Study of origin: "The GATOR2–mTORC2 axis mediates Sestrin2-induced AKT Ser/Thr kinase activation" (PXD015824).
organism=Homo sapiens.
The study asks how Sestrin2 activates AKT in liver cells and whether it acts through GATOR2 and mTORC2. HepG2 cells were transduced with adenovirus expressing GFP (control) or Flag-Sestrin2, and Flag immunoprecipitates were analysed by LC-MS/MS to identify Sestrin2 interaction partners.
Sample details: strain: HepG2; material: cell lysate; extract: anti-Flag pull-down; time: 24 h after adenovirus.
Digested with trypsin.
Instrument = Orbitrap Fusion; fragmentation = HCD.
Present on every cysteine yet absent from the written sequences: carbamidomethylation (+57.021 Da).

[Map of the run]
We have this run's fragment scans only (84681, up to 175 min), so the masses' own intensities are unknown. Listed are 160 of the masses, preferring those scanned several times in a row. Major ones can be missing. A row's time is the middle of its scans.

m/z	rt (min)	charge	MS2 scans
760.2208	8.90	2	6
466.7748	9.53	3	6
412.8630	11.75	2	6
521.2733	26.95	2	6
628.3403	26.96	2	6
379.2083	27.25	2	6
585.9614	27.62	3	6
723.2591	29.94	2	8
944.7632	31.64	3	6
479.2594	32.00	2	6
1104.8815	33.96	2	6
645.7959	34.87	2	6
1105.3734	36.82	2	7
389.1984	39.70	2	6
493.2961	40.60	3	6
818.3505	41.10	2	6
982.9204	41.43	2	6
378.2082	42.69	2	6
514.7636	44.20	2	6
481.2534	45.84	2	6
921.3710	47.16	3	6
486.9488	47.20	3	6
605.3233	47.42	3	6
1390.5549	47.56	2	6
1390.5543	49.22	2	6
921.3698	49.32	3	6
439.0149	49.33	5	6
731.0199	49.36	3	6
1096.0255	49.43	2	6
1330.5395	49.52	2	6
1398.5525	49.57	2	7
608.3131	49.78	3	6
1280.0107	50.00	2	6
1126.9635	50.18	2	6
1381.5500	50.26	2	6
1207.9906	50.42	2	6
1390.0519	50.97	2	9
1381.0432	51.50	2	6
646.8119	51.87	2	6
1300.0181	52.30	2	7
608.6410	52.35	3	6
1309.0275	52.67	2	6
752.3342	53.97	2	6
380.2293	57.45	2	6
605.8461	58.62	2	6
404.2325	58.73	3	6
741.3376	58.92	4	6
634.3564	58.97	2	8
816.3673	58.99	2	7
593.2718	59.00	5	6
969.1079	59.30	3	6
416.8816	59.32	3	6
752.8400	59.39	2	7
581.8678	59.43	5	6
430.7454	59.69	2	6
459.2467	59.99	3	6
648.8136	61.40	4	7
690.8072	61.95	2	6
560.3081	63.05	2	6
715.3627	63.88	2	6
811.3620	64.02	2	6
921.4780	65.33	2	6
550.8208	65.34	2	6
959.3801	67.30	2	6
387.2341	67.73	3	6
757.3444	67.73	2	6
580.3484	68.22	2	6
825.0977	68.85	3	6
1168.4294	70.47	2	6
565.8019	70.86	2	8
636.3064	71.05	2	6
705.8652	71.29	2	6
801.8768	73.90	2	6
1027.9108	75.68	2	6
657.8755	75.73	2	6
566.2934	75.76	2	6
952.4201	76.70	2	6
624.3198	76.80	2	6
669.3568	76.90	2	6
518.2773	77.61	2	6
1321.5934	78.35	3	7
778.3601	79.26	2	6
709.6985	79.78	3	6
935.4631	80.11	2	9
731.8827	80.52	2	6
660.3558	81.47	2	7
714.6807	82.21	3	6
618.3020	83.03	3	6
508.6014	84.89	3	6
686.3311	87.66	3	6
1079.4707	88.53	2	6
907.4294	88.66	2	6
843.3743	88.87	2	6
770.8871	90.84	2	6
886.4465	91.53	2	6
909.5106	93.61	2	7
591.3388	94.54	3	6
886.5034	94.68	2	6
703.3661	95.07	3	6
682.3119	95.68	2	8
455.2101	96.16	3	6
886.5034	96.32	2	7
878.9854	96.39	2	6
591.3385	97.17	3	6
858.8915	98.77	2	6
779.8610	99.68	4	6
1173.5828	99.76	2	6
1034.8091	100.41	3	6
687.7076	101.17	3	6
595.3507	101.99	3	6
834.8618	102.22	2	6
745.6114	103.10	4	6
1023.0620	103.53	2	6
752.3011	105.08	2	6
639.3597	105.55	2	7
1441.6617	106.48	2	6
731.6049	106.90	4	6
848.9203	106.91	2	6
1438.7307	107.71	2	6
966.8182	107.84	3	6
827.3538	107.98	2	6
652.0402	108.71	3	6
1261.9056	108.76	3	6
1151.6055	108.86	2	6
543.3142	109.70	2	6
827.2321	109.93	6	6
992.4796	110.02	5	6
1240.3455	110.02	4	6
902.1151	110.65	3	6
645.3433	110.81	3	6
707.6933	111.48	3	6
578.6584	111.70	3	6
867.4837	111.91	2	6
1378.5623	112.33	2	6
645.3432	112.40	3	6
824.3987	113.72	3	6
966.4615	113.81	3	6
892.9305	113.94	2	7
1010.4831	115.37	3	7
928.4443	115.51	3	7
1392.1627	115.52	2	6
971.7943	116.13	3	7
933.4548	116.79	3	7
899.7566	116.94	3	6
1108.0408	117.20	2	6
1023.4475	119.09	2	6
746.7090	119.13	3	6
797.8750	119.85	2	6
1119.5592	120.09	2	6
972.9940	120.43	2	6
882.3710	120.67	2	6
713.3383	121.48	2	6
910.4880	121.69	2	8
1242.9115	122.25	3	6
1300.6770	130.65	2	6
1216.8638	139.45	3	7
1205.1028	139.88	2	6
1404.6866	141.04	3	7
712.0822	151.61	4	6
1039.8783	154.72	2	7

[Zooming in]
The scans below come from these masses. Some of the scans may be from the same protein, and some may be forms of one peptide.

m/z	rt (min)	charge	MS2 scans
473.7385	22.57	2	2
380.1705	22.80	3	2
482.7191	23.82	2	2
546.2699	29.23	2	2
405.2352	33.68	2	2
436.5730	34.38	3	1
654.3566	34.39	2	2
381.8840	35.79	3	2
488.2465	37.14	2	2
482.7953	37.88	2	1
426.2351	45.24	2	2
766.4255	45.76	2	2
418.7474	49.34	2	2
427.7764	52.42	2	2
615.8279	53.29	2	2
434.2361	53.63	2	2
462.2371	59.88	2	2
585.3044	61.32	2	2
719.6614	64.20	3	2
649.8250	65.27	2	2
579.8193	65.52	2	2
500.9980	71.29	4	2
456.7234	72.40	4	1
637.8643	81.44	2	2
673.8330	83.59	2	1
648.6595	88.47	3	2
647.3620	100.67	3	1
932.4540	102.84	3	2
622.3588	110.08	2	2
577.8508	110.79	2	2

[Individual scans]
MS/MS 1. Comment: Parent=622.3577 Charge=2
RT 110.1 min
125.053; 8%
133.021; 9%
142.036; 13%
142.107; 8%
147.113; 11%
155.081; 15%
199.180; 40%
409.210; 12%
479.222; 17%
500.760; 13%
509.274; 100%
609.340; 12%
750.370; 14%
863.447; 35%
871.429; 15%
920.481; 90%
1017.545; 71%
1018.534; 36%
Matched peaks: 147.113 [y1] | 409.210 [y3] | 750.370 [y6] | 863.447 [y7] | 920.481 [y8] | 1017.545 [y9] | 509.274 [y9^2] | 500.760 [y9-NH3^2] | 199.180 [a2] | 155.081 [int. PG] | 609.340 [int. PGLNNL]
Proposed peptides:
  LIPGLNNLFDK, firm, 99%

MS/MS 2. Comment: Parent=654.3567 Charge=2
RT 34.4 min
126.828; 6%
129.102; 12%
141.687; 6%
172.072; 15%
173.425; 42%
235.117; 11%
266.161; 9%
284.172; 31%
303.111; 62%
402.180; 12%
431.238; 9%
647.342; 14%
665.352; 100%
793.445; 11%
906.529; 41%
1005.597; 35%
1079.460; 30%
Matched peaks: 284.172 [y2] | 431.238 [y3] | 665.352 [y5] | 793.445 [y6] | 906.529 [y7] | 1005.597 [y8] | 172.072 [b2] | 303.111 [b3] | 402.180 [b4] | 129.102 [y1-H2O] | 266.161 [y2-H2O] | 235.117 [int. PH]
Proposed peptides:
  NGMVLKPHFHK, firm, 99%

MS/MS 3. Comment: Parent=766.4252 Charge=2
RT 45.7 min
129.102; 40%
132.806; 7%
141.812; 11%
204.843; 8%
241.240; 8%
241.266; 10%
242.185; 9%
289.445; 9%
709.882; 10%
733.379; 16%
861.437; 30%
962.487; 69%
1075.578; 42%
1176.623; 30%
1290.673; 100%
Matched peaks: 733.379 [y6] | 861.437 [y7] | 962.487 [y8] | 1075.578 [y9] | 1176.623 [y10] | 1290.673 [y11] | 709.882 [y12^2] | 242.185 [b2]
Proposed peptides:
  LKNTLTQTTENLR, firm, 99%

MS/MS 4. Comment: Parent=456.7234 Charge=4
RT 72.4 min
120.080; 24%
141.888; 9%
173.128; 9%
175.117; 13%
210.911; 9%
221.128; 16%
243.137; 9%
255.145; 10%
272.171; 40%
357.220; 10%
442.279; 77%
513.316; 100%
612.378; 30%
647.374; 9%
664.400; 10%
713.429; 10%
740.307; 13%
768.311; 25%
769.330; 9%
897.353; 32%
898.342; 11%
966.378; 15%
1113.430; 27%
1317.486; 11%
Matched peaks: 175.117 [y1] | 272.171 [y2] | 442.279 [y4] | 513.316 [y5] | 612.378 [y6] | 768.311 [b7] | 897.353 [b8] | 1113.430 [b10] | 255.145 [y2-NH3] | 966.378 [b9-H2O] | 243.137 [int. IE]
Proposed peptides:
  GQDHCGIESEVVAGIPR, firm, 99%

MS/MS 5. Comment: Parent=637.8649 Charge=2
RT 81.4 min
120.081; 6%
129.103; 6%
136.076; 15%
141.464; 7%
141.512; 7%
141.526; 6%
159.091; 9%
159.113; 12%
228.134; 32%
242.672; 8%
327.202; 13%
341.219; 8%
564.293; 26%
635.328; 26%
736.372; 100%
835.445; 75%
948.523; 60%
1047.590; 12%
Matched peaks: 564.293 [y5] | 635.328 [y6] | 736.372 [y7] | 835.445 [y8] | 948.523 [y9] | 1047.590 [y10] | 228.134 [b3] | 327.202 [b4] | 120.081 [F immonium]
Proposed peptides:
  AGVVLVTAAGNFR, firm, 99%

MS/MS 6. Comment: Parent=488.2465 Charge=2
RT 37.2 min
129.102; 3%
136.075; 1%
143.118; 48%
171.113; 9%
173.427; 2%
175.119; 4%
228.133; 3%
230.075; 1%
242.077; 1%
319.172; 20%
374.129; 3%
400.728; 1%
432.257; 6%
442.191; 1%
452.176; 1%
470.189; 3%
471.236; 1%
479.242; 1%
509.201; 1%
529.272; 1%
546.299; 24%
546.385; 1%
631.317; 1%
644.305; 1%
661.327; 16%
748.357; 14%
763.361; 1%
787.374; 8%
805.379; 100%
Matched peaks: 175.119 [y1] | 748.357 [y6] | 805.379 [y7] | 171.113 [b2] | 228.133 [b3] | 479.242 [b5] | 143.118 [a2]
Proposed peptides:
  LGGNHANHR, fair, 80%

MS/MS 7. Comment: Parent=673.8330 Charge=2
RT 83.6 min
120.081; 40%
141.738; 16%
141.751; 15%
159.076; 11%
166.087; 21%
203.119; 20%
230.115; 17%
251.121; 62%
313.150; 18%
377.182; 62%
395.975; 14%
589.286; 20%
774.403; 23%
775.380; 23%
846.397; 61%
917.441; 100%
Matched peaks: 589.286 [y6] | 846.397 [y8] | 917.441 [y9] | 159.076 [b2] | 230.115 [b3] | 313.150 [b4-H2O]
Proposed peptides:
  SAATVAAWGGWGGR, good, 90%

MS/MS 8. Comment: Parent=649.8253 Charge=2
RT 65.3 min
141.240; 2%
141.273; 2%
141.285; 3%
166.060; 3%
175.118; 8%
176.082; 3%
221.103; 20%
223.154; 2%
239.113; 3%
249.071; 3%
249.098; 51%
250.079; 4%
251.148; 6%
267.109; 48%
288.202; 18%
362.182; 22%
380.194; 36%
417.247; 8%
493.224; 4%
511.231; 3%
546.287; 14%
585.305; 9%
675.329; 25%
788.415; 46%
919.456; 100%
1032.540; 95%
Matched peaks: 175.118 [y1] | 288.202 [y2] | 417.247 [y3] | 546.287 [y4] | 675.329 [y5] | 788.415 [y6] | 919.456 [y7] | 1032.540 [y8] | 585.305 [y9^2] | 267.109 [b2] | 380.194 [b3] | 511.231 [b4] | 249.098 [b2-H2O] | 362.182 [b3-H2O] | 493.224 [b4-H2O] | 239.113 [a2]
Proposed peptides:
  EHLMLEEELR, firm, 99%

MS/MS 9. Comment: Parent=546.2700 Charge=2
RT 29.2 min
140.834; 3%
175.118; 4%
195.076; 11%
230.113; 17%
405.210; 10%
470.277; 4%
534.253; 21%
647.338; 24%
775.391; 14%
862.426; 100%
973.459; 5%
Matched peaks: 175.118 [y1] | 405.210 [y3] | 534.253 [y4] | 647.338 [y5] | 775.391 [y6] | 862.426 [y7] | 230.113 [b2] | 973.459 [y8-NH3]
Proposed peptides:
  TQSQLETER, firm, 99%

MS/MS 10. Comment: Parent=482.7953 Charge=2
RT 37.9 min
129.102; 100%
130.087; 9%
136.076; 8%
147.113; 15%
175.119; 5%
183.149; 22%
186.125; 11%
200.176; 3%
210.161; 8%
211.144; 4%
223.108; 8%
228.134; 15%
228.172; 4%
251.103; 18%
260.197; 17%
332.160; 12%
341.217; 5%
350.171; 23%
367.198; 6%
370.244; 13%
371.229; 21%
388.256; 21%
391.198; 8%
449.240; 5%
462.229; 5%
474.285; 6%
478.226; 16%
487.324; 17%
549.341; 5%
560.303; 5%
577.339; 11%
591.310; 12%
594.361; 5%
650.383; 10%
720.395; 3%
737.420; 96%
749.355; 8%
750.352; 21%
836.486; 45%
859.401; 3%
Matched peaks: 147.113 [y1] | 260.197 [y2] | 388.256 [y3] | 487.324 [y4] | 650.383 [y5] | 737.420 [y6] | 836.486 [y7] | 228.172 [b2] | 577.339 [b5] | 129.102 [y1-H2O] | 130.087 [y1-NH3] | 370.244 [y3-H2O] | 371.229 [y3-NH3] | 720.395 [y6-NH3] | 210.161 [b2-H2O] | 211.144 [b2-NH3] | 560.303 [b5-NH3] | 200.176 [a2] | 549.341 [a5] | 474.285 [precursor-NH3^2] | 223.108 [int. SY-CO] | 228.134 [int. VQ] | 251.103 [int. SY] | 332.160 [int. VSY-H2O] | 341.217 [int. VQL] | 350.171 [int. VSY] | 391.198 [int. YVQ] | 449.240 [int. VSYV] | 136.076 [Y immonium]
Proposed peptides:
  KVSYVQLK, firm, 99%

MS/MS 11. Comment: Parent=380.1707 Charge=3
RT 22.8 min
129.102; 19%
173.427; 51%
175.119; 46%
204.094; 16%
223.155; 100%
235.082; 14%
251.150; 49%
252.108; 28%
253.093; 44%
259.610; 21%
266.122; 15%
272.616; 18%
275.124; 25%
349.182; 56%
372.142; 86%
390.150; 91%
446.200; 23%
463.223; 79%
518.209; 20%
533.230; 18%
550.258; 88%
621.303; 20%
Matched peaks: 175.119 [y1] | 349.182 [y3] | 463.223 [y4] | 550.258 [y5] | 621.303 [y6] | 253.093 [b2] | 390.150 [b3] | 518.209 [b4] | 259.610 [b4^2] | 446.200 [y4-NH3] | 533.230 [y5-NH3] | 235.082 [b2-H2O] | 372.142 [b3-H2O] | 266.122 [int. HQ] | 275.124 [int. HH]
Proposed peptides:
  DHHQASNSSR, firm, 99%

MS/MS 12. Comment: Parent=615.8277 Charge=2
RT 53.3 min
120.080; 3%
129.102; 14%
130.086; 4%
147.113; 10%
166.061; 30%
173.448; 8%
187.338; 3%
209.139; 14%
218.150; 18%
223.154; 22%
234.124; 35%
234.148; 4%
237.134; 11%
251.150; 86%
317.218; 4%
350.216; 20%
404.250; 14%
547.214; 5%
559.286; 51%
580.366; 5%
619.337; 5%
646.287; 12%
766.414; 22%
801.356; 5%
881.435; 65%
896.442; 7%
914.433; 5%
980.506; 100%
Matched peaks: 147.113 [y1] | 218.150 [y2] | 317.218 [y3] | 404.250 [y4] | 619.337 [y6] | 766.414 [y7] | 881.435 [y8] | 980.506 [y9] | 559.286 [y10^2] | 251.150 [b2] | 350.216 [b3] | 914.433 [b8] | 129.102 [y1-H2O] | 130.086 [y1-NH3] | 223.154 [a2] | 209.139 [int. HV-CO] | 237.134 [int. HV] | 120.080 [F immonium]
Proposed peptides:
  IHVDFSQSVAK, firm, 99%

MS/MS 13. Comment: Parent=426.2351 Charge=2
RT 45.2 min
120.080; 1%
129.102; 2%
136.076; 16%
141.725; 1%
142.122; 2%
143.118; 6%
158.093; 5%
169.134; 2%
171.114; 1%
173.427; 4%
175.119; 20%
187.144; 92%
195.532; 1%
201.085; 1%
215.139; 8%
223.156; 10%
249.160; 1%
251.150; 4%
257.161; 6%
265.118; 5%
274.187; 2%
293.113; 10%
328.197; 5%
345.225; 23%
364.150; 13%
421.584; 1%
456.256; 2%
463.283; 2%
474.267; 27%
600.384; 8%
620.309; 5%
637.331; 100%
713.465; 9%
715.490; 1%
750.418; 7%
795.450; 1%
Matched peaks: 175.119 [y1] | 274.187 [y2] | 345.225 [y3] | 474.267 [y4] | 637.331 [y5] | 750.418 [y6] | 215.139 [b2] | 158.093 [y1-NH3] | 257.161 [y2-NH3] | 328.197 [y3-NH3] | 456.256 [y4-H2O] | 620.309 [y5-NH3] | 187.144 [a2] | 143.118 [int. AV-CO] | 171.114 [int. AV] | 201.085 [int. EA] | 265.118 [int. YE-CO] | 293.113 [int. YE] | 364.150 [int. YEA] | 136.076 [Y immonium]
Proposed peptides:
  TLYEAVR, firm, 99%

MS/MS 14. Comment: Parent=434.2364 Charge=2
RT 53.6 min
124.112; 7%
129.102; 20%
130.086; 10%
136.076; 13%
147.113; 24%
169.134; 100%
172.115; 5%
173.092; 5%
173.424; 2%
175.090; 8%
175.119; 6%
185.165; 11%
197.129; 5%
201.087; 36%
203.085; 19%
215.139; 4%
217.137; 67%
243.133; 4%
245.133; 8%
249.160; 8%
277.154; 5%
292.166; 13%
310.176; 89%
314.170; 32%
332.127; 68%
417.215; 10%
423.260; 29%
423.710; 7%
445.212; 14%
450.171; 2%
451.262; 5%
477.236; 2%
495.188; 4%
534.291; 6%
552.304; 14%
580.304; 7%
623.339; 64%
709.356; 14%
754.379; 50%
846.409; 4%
Matched peaks: 147.113 [y1] | 310.176 [y2] | 423.260 [y3] | 552.304 [y4] | 623.339 [y5] | 754.379 [y6] | 245.133 [b2] | 445.212 [b4] | 129.102 [y1-H2O] | 130.086 [y1-NH3] | 292.166 [y2-H2O] | 534.291 [y4-H2O] | 217.137 [a2] | 417.215 [a4] | 173.092 [int. AE-CO] | 175.090 [int. MA-CO] | 201.087 [int. AE] | 203.085 [int. MA] | 215.139 [int. EI-CO] | 243.133 [int. EI] | 249.160 [int. IY-CO] | 277.154 [int. IY] | 314.170 [int. AEI] | 332.127 [int. MAE] | 477.236 [int. AEIY] | 136.076 [Y immonium]
Proposed peptides:
  IMAEIYK, firm, 99%

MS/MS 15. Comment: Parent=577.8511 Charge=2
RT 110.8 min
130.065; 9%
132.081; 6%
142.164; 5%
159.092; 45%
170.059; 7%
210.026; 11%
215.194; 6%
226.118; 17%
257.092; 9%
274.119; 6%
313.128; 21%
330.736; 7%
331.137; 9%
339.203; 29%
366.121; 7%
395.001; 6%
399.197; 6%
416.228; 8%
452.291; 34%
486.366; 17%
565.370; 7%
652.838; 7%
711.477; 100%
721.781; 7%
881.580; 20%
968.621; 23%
Matched peaks: 486.366 [y4] | 711.477 [y6] | 881.580 [y8] | 968.621 [y9] | 274.119 [b2] | 331.137 [b3] | 313.128 [b3-H2O] | 226.118 [int. PQ] | 339.203 [int. IPQ] | 565.370 [int. PQLLL] | 159.092 [W immonium]
Proposed peptides:
  WSGIPQLLLK, firm, 99%

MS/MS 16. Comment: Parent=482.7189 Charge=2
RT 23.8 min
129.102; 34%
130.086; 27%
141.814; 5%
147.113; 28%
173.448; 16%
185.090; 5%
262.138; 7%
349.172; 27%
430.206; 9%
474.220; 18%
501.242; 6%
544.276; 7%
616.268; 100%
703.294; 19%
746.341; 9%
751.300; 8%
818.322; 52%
Matched peaks: 147.113 [y1] | 262.138 [y2] | 349.172 [y3] | 751.300 [y7] | 430.206 [b4] | 501.242 [b5] | 616.268 [b6] | 703.294 [b7] | 818.322 [b8] | 129.102 [y1-H2O] | 130.086 [y1-NH3]
Proposed peptides:
  GRSEADSDK, firm, 99%

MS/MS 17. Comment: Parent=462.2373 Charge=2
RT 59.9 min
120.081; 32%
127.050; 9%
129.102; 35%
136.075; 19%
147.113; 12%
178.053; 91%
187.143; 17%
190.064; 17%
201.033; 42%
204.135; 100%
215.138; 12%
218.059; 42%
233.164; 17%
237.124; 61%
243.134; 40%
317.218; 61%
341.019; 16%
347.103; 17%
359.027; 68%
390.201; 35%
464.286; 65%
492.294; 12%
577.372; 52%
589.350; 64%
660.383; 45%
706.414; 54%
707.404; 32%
Matched peaks: 147.113 [y1] | 204.135 [y2] | 317.218 [y3] | 464.286 [y4] | 577.372 [y5] | 706.414 [y6] | 218.059 [b2] | 347.103 [b3] | 129.102 [y1-H2O] | 190.064 [a2] | 215.138 [int. EI-CO] | 243.134 [int. EI] | 390.201 [int. EIF] | 120.081 [F immonium]
Proposed peptides:
  GCEIFIGK, firm, 99%

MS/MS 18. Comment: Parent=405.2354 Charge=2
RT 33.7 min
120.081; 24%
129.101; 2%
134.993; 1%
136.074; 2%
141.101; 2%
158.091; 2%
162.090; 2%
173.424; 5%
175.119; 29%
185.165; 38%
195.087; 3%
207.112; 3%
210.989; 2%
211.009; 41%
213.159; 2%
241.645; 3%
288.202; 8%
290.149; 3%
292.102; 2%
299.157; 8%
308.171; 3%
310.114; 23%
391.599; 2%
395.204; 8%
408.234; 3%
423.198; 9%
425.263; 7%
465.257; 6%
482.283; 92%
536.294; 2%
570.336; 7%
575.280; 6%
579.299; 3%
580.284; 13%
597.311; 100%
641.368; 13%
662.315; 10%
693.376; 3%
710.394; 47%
Matched peaks: 175.119 [y1] | 288.202 [y2] | 425.263 [y3] | 482.283 [y4] | 241.645 [y4^2] | 597.311 [y5] | 299.157 [y5^2] | 710.394 [y6] | 213.159 [b2] | 158.091 [y1-NH3] | 408.234 [y3-NH3] | 465.257 [y4-NH3] | 579.299 [y5-H2O] | 580.284 [y5-NH3] | 290.149 [y5-H2O^2] | 693.376 [y6-NH3] | 185.165 [a2] | 195.087 [int. GH] | 308.171 [int. GHL] | 310.114 [int. DGH] | 423.198 [int. LDGH]
Proposed peptides:
  VLDGHLR, firm, 99%

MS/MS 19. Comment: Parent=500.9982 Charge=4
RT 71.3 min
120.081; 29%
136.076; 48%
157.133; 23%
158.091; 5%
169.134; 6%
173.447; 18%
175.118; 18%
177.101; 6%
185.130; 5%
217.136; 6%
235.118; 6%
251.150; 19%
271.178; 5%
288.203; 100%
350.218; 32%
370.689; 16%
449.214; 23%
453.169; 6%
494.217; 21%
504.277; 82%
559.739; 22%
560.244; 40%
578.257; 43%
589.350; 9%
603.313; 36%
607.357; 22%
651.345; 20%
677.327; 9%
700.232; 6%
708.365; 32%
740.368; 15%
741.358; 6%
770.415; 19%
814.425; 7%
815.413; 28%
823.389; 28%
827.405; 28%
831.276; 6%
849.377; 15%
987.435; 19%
Matched peaks: 175.118 [y1] | 288.203 [y2] | 603.313 [y5] | 740.368 [y6] | 370.689 [y6^2] | 827.405 [y7] | 987.435 [y8] | 494.217 [y8^2] | 559.739 [y9^2] | 251.150 [b2] | 350.218 [b3] | 607.357 [b6] | 770.415 [b7] | 158.091 [y1-NH3] | 271.178 [y2-NH3] | 589.350 [b6-H2O] | 136.076 [Y immonium]
Proposed peptides:
  IHVLSGYLMCSHAEDLR, firm, 99%

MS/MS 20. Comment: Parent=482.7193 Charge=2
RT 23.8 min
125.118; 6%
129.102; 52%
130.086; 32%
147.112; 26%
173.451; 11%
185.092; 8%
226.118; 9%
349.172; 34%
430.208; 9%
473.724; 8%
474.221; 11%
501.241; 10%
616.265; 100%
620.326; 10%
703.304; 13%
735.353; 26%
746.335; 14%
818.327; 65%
Same precursor as scan 16 and at about the same time. Shared peaks include scan 16's b4, b5, b6, b7, b8, y1 and y3.
Matched peaks: 147.112 [y1] | 349.172 [y3] | 430.208 [b4] | 501.241 [b5] | 616.265 [b6] | 703.304 [b7] | 818.327 [b8] | 129.102 [y1-H2O] | 130.086 [y1-NH3] | 473.724 [precursor-H2O^2]
Proposed peptides:
  GRSEADSDK, firm, 99%

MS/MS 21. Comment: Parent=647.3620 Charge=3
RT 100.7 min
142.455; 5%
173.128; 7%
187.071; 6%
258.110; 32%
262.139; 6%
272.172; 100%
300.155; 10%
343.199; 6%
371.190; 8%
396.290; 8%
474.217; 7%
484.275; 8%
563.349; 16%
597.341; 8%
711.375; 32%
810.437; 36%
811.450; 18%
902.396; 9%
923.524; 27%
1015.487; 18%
Matched peaks: none
Proposed peptides: not identified

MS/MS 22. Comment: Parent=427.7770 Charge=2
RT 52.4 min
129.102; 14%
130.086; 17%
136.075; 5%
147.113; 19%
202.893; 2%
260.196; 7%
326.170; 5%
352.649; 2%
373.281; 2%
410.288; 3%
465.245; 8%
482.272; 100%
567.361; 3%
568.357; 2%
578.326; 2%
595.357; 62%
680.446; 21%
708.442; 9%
Matched peaks: 147.113 [y1] | 260.196 [y2] | 373.281 [y3] | 482.272 [b4] | 595.357 [b5] | 708.442 [b6] | 129.102 [y1-H2O] | 130.086 [y1-NH3] | 465.245 [b4-NH3] | 578.326 [b5-NH3] | 567.361 [a5] | 680.446 [a6] | 326.170 [int. LPD]
Proposed peptides:
  RLPDLIK, tentative, 60%

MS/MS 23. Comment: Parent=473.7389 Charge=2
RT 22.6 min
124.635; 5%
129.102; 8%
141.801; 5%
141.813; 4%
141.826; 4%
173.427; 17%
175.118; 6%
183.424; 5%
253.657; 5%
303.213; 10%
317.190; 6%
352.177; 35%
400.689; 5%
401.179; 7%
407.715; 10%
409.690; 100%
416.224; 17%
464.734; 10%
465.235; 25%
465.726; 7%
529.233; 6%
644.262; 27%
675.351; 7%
Matched peaks: 303.213 [y2] | 675.351 [y5] | 416.224 [y6^2] | 401.179 [b3] | 529.233 [b4] | 644.262 [b5] | 400.689 [b6^2] | 129.102 [y1-H2O] | 407.715 [y6-NH3^2] | 464.734 [precursor-H2O^2]
Proposed peptides:
  DREQDRK, firm, 98%

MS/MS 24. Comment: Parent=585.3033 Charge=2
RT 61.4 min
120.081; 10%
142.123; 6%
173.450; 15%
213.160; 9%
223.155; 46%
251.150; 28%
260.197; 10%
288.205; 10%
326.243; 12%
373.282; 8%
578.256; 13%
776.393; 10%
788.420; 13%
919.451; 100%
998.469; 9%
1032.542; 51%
Compared with scan 8, this peptide measures about 129.04 Da lighter. The peaks in common include scan 8's y2, y6, y7 and y8. Moved by the same mass: scan 8's b3 to 251.150 (b2 here).
Matched peaks: 288.205 [y2] | 788.420 [y6] | 919.451 [y7] | 1032.542 [y8] | 251.150 [b2] | 223.155 [a2]
Proposed peptides:
  HLMLEEELR, firm, 99%

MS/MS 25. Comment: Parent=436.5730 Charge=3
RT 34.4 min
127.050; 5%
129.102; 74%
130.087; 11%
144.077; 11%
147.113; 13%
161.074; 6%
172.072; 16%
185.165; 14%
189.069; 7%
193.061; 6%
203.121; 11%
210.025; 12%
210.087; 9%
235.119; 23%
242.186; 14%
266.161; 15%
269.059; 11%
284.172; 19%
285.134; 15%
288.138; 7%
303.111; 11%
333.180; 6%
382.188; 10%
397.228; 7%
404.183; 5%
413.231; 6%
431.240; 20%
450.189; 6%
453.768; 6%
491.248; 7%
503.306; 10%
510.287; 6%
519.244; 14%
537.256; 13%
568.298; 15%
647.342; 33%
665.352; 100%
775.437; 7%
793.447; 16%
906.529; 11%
Same neutral mass as scan 2, in a different charge state and at about the same time. Recurring here: scan 2's b2, b3, y2, y3, y5, y6 and y7.
Matched peaks: 147.113 [y1] | 284.172 [y2] | 431.240 [y3] | 568.298 [y4] | 665.352 [y5] | 333.180 [y5^2] | 793.447 [y6] | 397.228 [y6^2] | 906.529 [y7] | 453.768 [y7^2] | 503.306 [y8^2] | 172.072 [b2] | 303.111 [b3] | 129.102 [y1-H2O] | 130.087 [y1-NH3] | 266.161 [y2-H2O] | 413.231 [y3-H2O] | 144.077 [a2] | 161.074 [int. GM-CO] | 189.069 [int. GM] | 235.119 [int. PH] | 242.186 [int. LK] | 285.134 [int. HF] | 288.138 [int. GMV] | 382.188 [int. PHF] | 519.244 [int. PHFH]
Proposed peptides:
  NGMVLKPHFHK, firm, 99%

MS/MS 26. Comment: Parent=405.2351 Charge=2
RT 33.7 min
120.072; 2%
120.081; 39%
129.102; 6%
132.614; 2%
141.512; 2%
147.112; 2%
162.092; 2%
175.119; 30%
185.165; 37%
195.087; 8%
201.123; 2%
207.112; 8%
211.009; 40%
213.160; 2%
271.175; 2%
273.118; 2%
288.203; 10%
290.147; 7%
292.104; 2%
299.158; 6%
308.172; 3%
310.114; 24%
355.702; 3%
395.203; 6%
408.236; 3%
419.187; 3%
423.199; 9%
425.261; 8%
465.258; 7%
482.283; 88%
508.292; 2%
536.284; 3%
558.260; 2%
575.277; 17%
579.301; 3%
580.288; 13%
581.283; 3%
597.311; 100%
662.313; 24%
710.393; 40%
Same precursor as scan 18 and at about the same time. The peaks in common include scan 18's b2, y1, y2, y3, y4, y5, y5^2 and y6.
Matched peaks: 175.119 [y1] | 288.203 [y2] | 425.261 [y3] | 482.283 [y4] | 597.311 [y5] | 299.158 [y5^2] | 710.393 [y6] | 355.702 [y6^2] | 213.160 [b2] | 271.175 [y2-NH3] | 408.236 [y3-NH3] | 465.258 [y4-NH3] | 579.301 [y5-H2O] | 580.288 [y5-NH3] | 185.165 [a2] | 195.087 [int. GH] | 308.172 [int. GHL] | 310.114 [int. DGH] | 423.199 [int. LDGH]
Proposed peptides:
  VLDGHLR, firm, 99%

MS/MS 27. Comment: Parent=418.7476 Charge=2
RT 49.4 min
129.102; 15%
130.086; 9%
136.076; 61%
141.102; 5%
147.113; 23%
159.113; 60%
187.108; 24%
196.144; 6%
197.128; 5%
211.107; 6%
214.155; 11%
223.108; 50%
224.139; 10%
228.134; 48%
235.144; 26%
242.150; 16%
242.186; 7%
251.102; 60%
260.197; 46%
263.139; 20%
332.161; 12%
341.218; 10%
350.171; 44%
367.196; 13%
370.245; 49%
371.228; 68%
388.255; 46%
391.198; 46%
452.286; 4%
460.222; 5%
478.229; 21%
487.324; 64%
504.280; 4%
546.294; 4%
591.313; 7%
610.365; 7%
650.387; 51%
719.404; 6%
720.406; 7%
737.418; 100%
Compared with scan 10, the neutral mass is about 128.10 Da lighter. Recurring here: that scan's y1, y2, y3, y4, y5 and y6.
Matched peaks: 147.113 [y1] | 260.197 [y2] | 388.255 [y3] | 487.324 [y4] | 650.387 [y5] | 737.418 [y6] | 187.108 [b2] | 350.171 [b3] | 129.102 [y1-H2O] | 130.086 [y1-NH3] | 242.186 [y2-H2O] | 370.245 [y3-H2O] | 371.228 [y3-NH3] | 719.404 [y6-H2O] | 332.161 [b3-H2O] | 159.113 [a2] | 214.155 [int. QL-CO] | 223.108 [int. SY-CO] | 228.134 [int. VQ] | 235.144 [int. YV-CO] | 242.150 [int. QL] | 251.102 [int. SY] | 263.139 [int. YV] | 341.218 [int. VQL] | 391.198 [int. YVQ] | 478.229 [int. SYVQ] | 504.280 [int. YVQL] | 136.076 [Y immonium]
Proposed peptides:
  VSYVQLK, firm, 99%

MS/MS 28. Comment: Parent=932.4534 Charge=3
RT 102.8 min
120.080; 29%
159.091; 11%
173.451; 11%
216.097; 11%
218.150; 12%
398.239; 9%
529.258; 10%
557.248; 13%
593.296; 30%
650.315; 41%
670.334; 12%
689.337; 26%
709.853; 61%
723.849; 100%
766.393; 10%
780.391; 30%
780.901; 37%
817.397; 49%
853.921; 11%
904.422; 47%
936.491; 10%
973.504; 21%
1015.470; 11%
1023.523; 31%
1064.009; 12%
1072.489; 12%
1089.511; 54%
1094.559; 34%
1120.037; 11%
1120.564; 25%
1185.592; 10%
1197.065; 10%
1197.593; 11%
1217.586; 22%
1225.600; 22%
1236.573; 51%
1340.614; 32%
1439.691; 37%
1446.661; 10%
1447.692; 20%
Matched peaks: 218.150 [y2] | 689.337 [y6] | 904.422 [y9] | 1089.511 [y11] | 1236.573 [y12] | 1120.037 [y20^2] | 216.097 [b3] | 557.248 [b6] | 670.334 [b7] | 817.397 [b8] | 973.504 [b9] | 1185.592 [b11] | 593.296 [b11^2] | 650.315 [b12^2] | 723.849 [b13^2] | 780.391 [b14^2] | 853.921 [b15^2] | 1015.470 [y10-NH3] | 1072.489 [y11-NH3] | 120.080 [F immonium] | 159.091 [W immonium]
Proposed peptides:
  SGAFGHLFRPDNFIFGQSGAGNNWAK, firm, 99%

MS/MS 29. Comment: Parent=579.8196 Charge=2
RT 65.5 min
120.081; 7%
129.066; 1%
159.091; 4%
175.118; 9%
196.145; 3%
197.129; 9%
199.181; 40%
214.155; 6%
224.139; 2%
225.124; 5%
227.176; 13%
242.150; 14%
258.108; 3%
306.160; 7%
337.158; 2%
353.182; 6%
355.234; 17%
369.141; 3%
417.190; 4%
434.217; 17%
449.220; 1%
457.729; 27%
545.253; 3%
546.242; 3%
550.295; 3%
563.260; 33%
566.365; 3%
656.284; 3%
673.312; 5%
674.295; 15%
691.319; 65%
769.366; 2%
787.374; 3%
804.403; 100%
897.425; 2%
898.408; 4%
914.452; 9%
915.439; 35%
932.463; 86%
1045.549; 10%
Matched peaks: 175.118 [y1] | 306.160 [y2] | 434.217 [y3] | 563.260 [y4] | 691.319 [y5] | 804.403 [y6] | 932.463 [y7] | 1045.549 [y8] | 227.176 [b2] | 355.234 [b3] | 417.190 [y3-NH3] | 545.253 [y4-H2O] | 673.312 [y5-H2O] | 674.295 [y5-NH3] | 337.158 [y5-H2O^2] | 787.374 [y6-NH3] | 914.452 [y7-H2O] | 915.439 [y7-NH3] | 457.729 [y7-H2O^2] | 199.181 [a2] | 214.155 [int. LQ-CO] | 242.150 [int. LQ] | 258.108 [int. QE]
Proposed peptides:
  LLQLQEQMR, firm, 99%

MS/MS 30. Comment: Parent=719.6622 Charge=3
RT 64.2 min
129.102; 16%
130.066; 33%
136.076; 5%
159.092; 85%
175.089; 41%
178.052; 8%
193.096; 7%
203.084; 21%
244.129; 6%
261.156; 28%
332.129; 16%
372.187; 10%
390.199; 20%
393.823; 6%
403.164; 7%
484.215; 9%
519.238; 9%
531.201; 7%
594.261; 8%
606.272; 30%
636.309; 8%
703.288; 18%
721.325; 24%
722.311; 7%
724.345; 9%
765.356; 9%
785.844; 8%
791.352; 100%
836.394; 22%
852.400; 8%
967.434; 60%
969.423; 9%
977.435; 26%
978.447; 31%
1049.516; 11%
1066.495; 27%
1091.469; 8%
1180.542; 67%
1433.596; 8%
Matched peaks: 261.156 [y2] | 390.199 [y3] | 519.238 [y4] | 606.272 [y5] | 791.352 [y7] | 977.435 [y8] | 1091.469 [y9] | 785.844 [y14^2] | 203.084 [b2] | 332.129 [b3] | 403.164 [b4] | 724.345 [b7] | 852.400 [b9] | 967.434 [b10] | 484.215 [b10^2] | 1066.495 [b11] | 1180.542 [b12] | 129.102 [y1-H2O] | 244.129 [y2-NH3] | 372.187 [y3-H2O] | 703.288 [y6-NH3] | 969.423 [y18-NH3^2] | 175.089 [a2] | 159.092 [W immonium]
Proposed peptides:
  MAEALAHGADVNWANSEENK, firm, 99%

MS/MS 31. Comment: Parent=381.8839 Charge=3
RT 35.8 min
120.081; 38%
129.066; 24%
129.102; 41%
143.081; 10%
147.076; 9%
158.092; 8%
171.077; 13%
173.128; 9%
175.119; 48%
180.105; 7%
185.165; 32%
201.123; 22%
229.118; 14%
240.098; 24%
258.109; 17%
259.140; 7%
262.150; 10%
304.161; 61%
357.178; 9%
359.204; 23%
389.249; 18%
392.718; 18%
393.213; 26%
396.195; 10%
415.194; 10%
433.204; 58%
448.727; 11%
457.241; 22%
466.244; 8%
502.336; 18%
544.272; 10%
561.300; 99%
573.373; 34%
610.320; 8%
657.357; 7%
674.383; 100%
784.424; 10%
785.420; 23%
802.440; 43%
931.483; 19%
Matched peaks: 175.119 [y1] | 304.161 [y2] | 433.204 [y3] | 561.300 [y4] | 674.383 [y5] | 802.440 [y6] | 931.483 [y7] | 466.244 [y7^2] | 158.092 [y1-NH3] | 415.194 [y3-H2O] | 544.272 [y4-NH3] | 657.357 [y5-NH3] | 784.424 [y6-H2O] | 785.420 [y6-NH3] | 392.718 [y6-H2O^2] | 393.213 [y6-NH3^2] | 457.241 [y7-H2O^2] | 185.165 [a2] | 201.123 [int. VE-CO] | 229.118 [int. VE] | 240.098 [int. EQ-H2O] | 258.109 [int. EQ] | 357.178 [int. VEQ]
Proposed peptides:
  LVEQLKEER, firm, 99%

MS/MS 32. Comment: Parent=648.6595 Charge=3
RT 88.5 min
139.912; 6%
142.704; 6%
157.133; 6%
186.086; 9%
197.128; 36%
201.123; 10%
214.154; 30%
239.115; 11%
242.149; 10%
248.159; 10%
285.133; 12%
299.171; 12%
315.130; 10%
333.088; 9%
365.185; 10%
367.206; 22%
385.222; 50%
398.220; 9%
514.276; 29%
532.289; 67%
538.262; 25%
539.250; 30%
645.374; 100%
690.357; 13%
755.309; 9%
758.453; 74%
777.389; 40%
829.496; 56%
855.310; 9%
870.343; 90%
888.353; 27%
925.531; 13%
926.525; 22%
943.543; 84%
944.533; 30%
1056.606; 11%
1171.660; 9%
Matched peaks: 248.159 [y2] | 385.222 [y3] | 532.289 [y4] | 645.374 [y5] | 758.453 [y6] | 829.496 [y7] | 943.543 [y8] | 1056.606 [y9] | 1171.660 [y10] | 242.149 [b2] | 888.353 [b8] | 367.206 [y3-H2O] | 514.276 [y4-H2O] | 925.531 [y8-H2O] | 926.525 [y8-NH3] | 538.262 [b5-H2O] | 539.250 [b5-NH3] | 755.309 [b7-H2O] | 870.343 [b8-H2O] | 214.154 [a2] | 186.086 [int. AN] | 239.115 [int. HT] | 285.133 [int. FH] | 299.171 [int. LAN] | 315.130 [int. ANE] | 333.088 [int. GCD] | 398.220 [int. IFH]
Proposed peptides:
  QLANEGCDINAIIFHTK, firm, 99%

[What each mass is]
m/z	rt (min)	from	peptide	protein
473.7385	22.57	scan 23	DREQDRK	LUC7L3
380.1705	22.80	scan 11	DHHQASNSSR	DKK1
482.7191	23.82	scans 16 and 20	GRSEADSDK	DSP
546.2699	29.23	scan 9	TQSQLETER	DSP
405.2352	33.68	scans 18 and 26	VLDGHLR	DSP
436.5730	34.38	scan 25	NGMVLKPHFHK	RPL13
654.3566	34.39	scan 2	NGMVLKPHFHK	RPL13
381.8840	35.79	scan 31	LVEQLKEER	LUC7L3
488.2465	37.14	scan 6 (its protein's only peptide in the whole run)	LGGNHANHR (uncertain)	TRIM36, if the peptide is right (rests on one peptide)
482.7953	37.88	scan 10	KVSYVQLK	DSP
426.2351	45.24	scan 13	TLYEAVR	RPL10A
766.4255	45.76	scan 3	LKNTLTQTTENLR	DSP
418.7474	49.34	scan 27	VSYVQLK	DSP
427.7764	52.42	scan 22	RLPDLIK (uncertain)	-
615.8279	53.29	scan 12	IHVDFSQSVAK	PPIL4
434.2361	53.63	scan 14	IMAEIYK	CTSB
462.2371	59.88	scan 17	GCEIFIGK	A1CF
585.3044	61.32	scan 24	HLMLEEELR	DSP
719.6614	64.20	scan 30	MAEALAHGADVNWANSEENK	ACAP2
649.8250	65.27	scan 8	EHLMLEEELR	DSP
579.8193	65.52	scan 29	LLQLQEQMR	DSP
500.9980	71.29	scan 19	IHVLSGYLMCSHAEDLR	WDR26
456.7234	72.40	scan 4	GQDHCGIESEVVAGIPR	CTSB
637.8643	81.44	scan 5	AGVVLVTAAGNFR	PCSK9
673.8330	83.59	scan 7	SAATVAAWGGWGGR	TRPC4AP
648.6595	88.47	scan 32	QLANEGCDINAIIFHTK	CCL20
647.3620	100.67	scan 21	unassigned	-
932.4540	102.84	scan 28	SGAFGHLFRPDNFIFGQSGAGNNWAK	TUBB3
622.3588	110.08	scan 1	LIPGLNNLFDK	TRPC4AP
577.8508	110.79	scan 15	WSGIPQLLLK	TRPC4AP

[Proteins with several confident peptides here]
- Scans 1, 7 and 15: 3 peptides of Short transient receptor potential channel 4-associated protein (TRPC4AP, Q8TEL6). These scans cover residues 18-31, 71-80 and 416-426 of its 797 residues.
- Scans 3, 8, 9, 10, 16, 18, 20, 24, 26, 27 and 29: 9 peptides of Desmoplakin (DSP, P15924). These scans cover residues 142-150, 1412-1424, 1639-1645, 1716-1725, 1737-1745, 1924-1932 and 2180-2187 of its 2871 residues.
- Scans 4 and 14: 2 peptides of Cathepsin B (CTSB, P07858). These scans cover residues 239-245 and 315-331 of its 339 residues.
- Scans 23 and 31: 2 peptides of Luc7-like protein 3 (LUC7L3, O95232). These scans cover residues 161-169 and 369-375 of its 432 residues.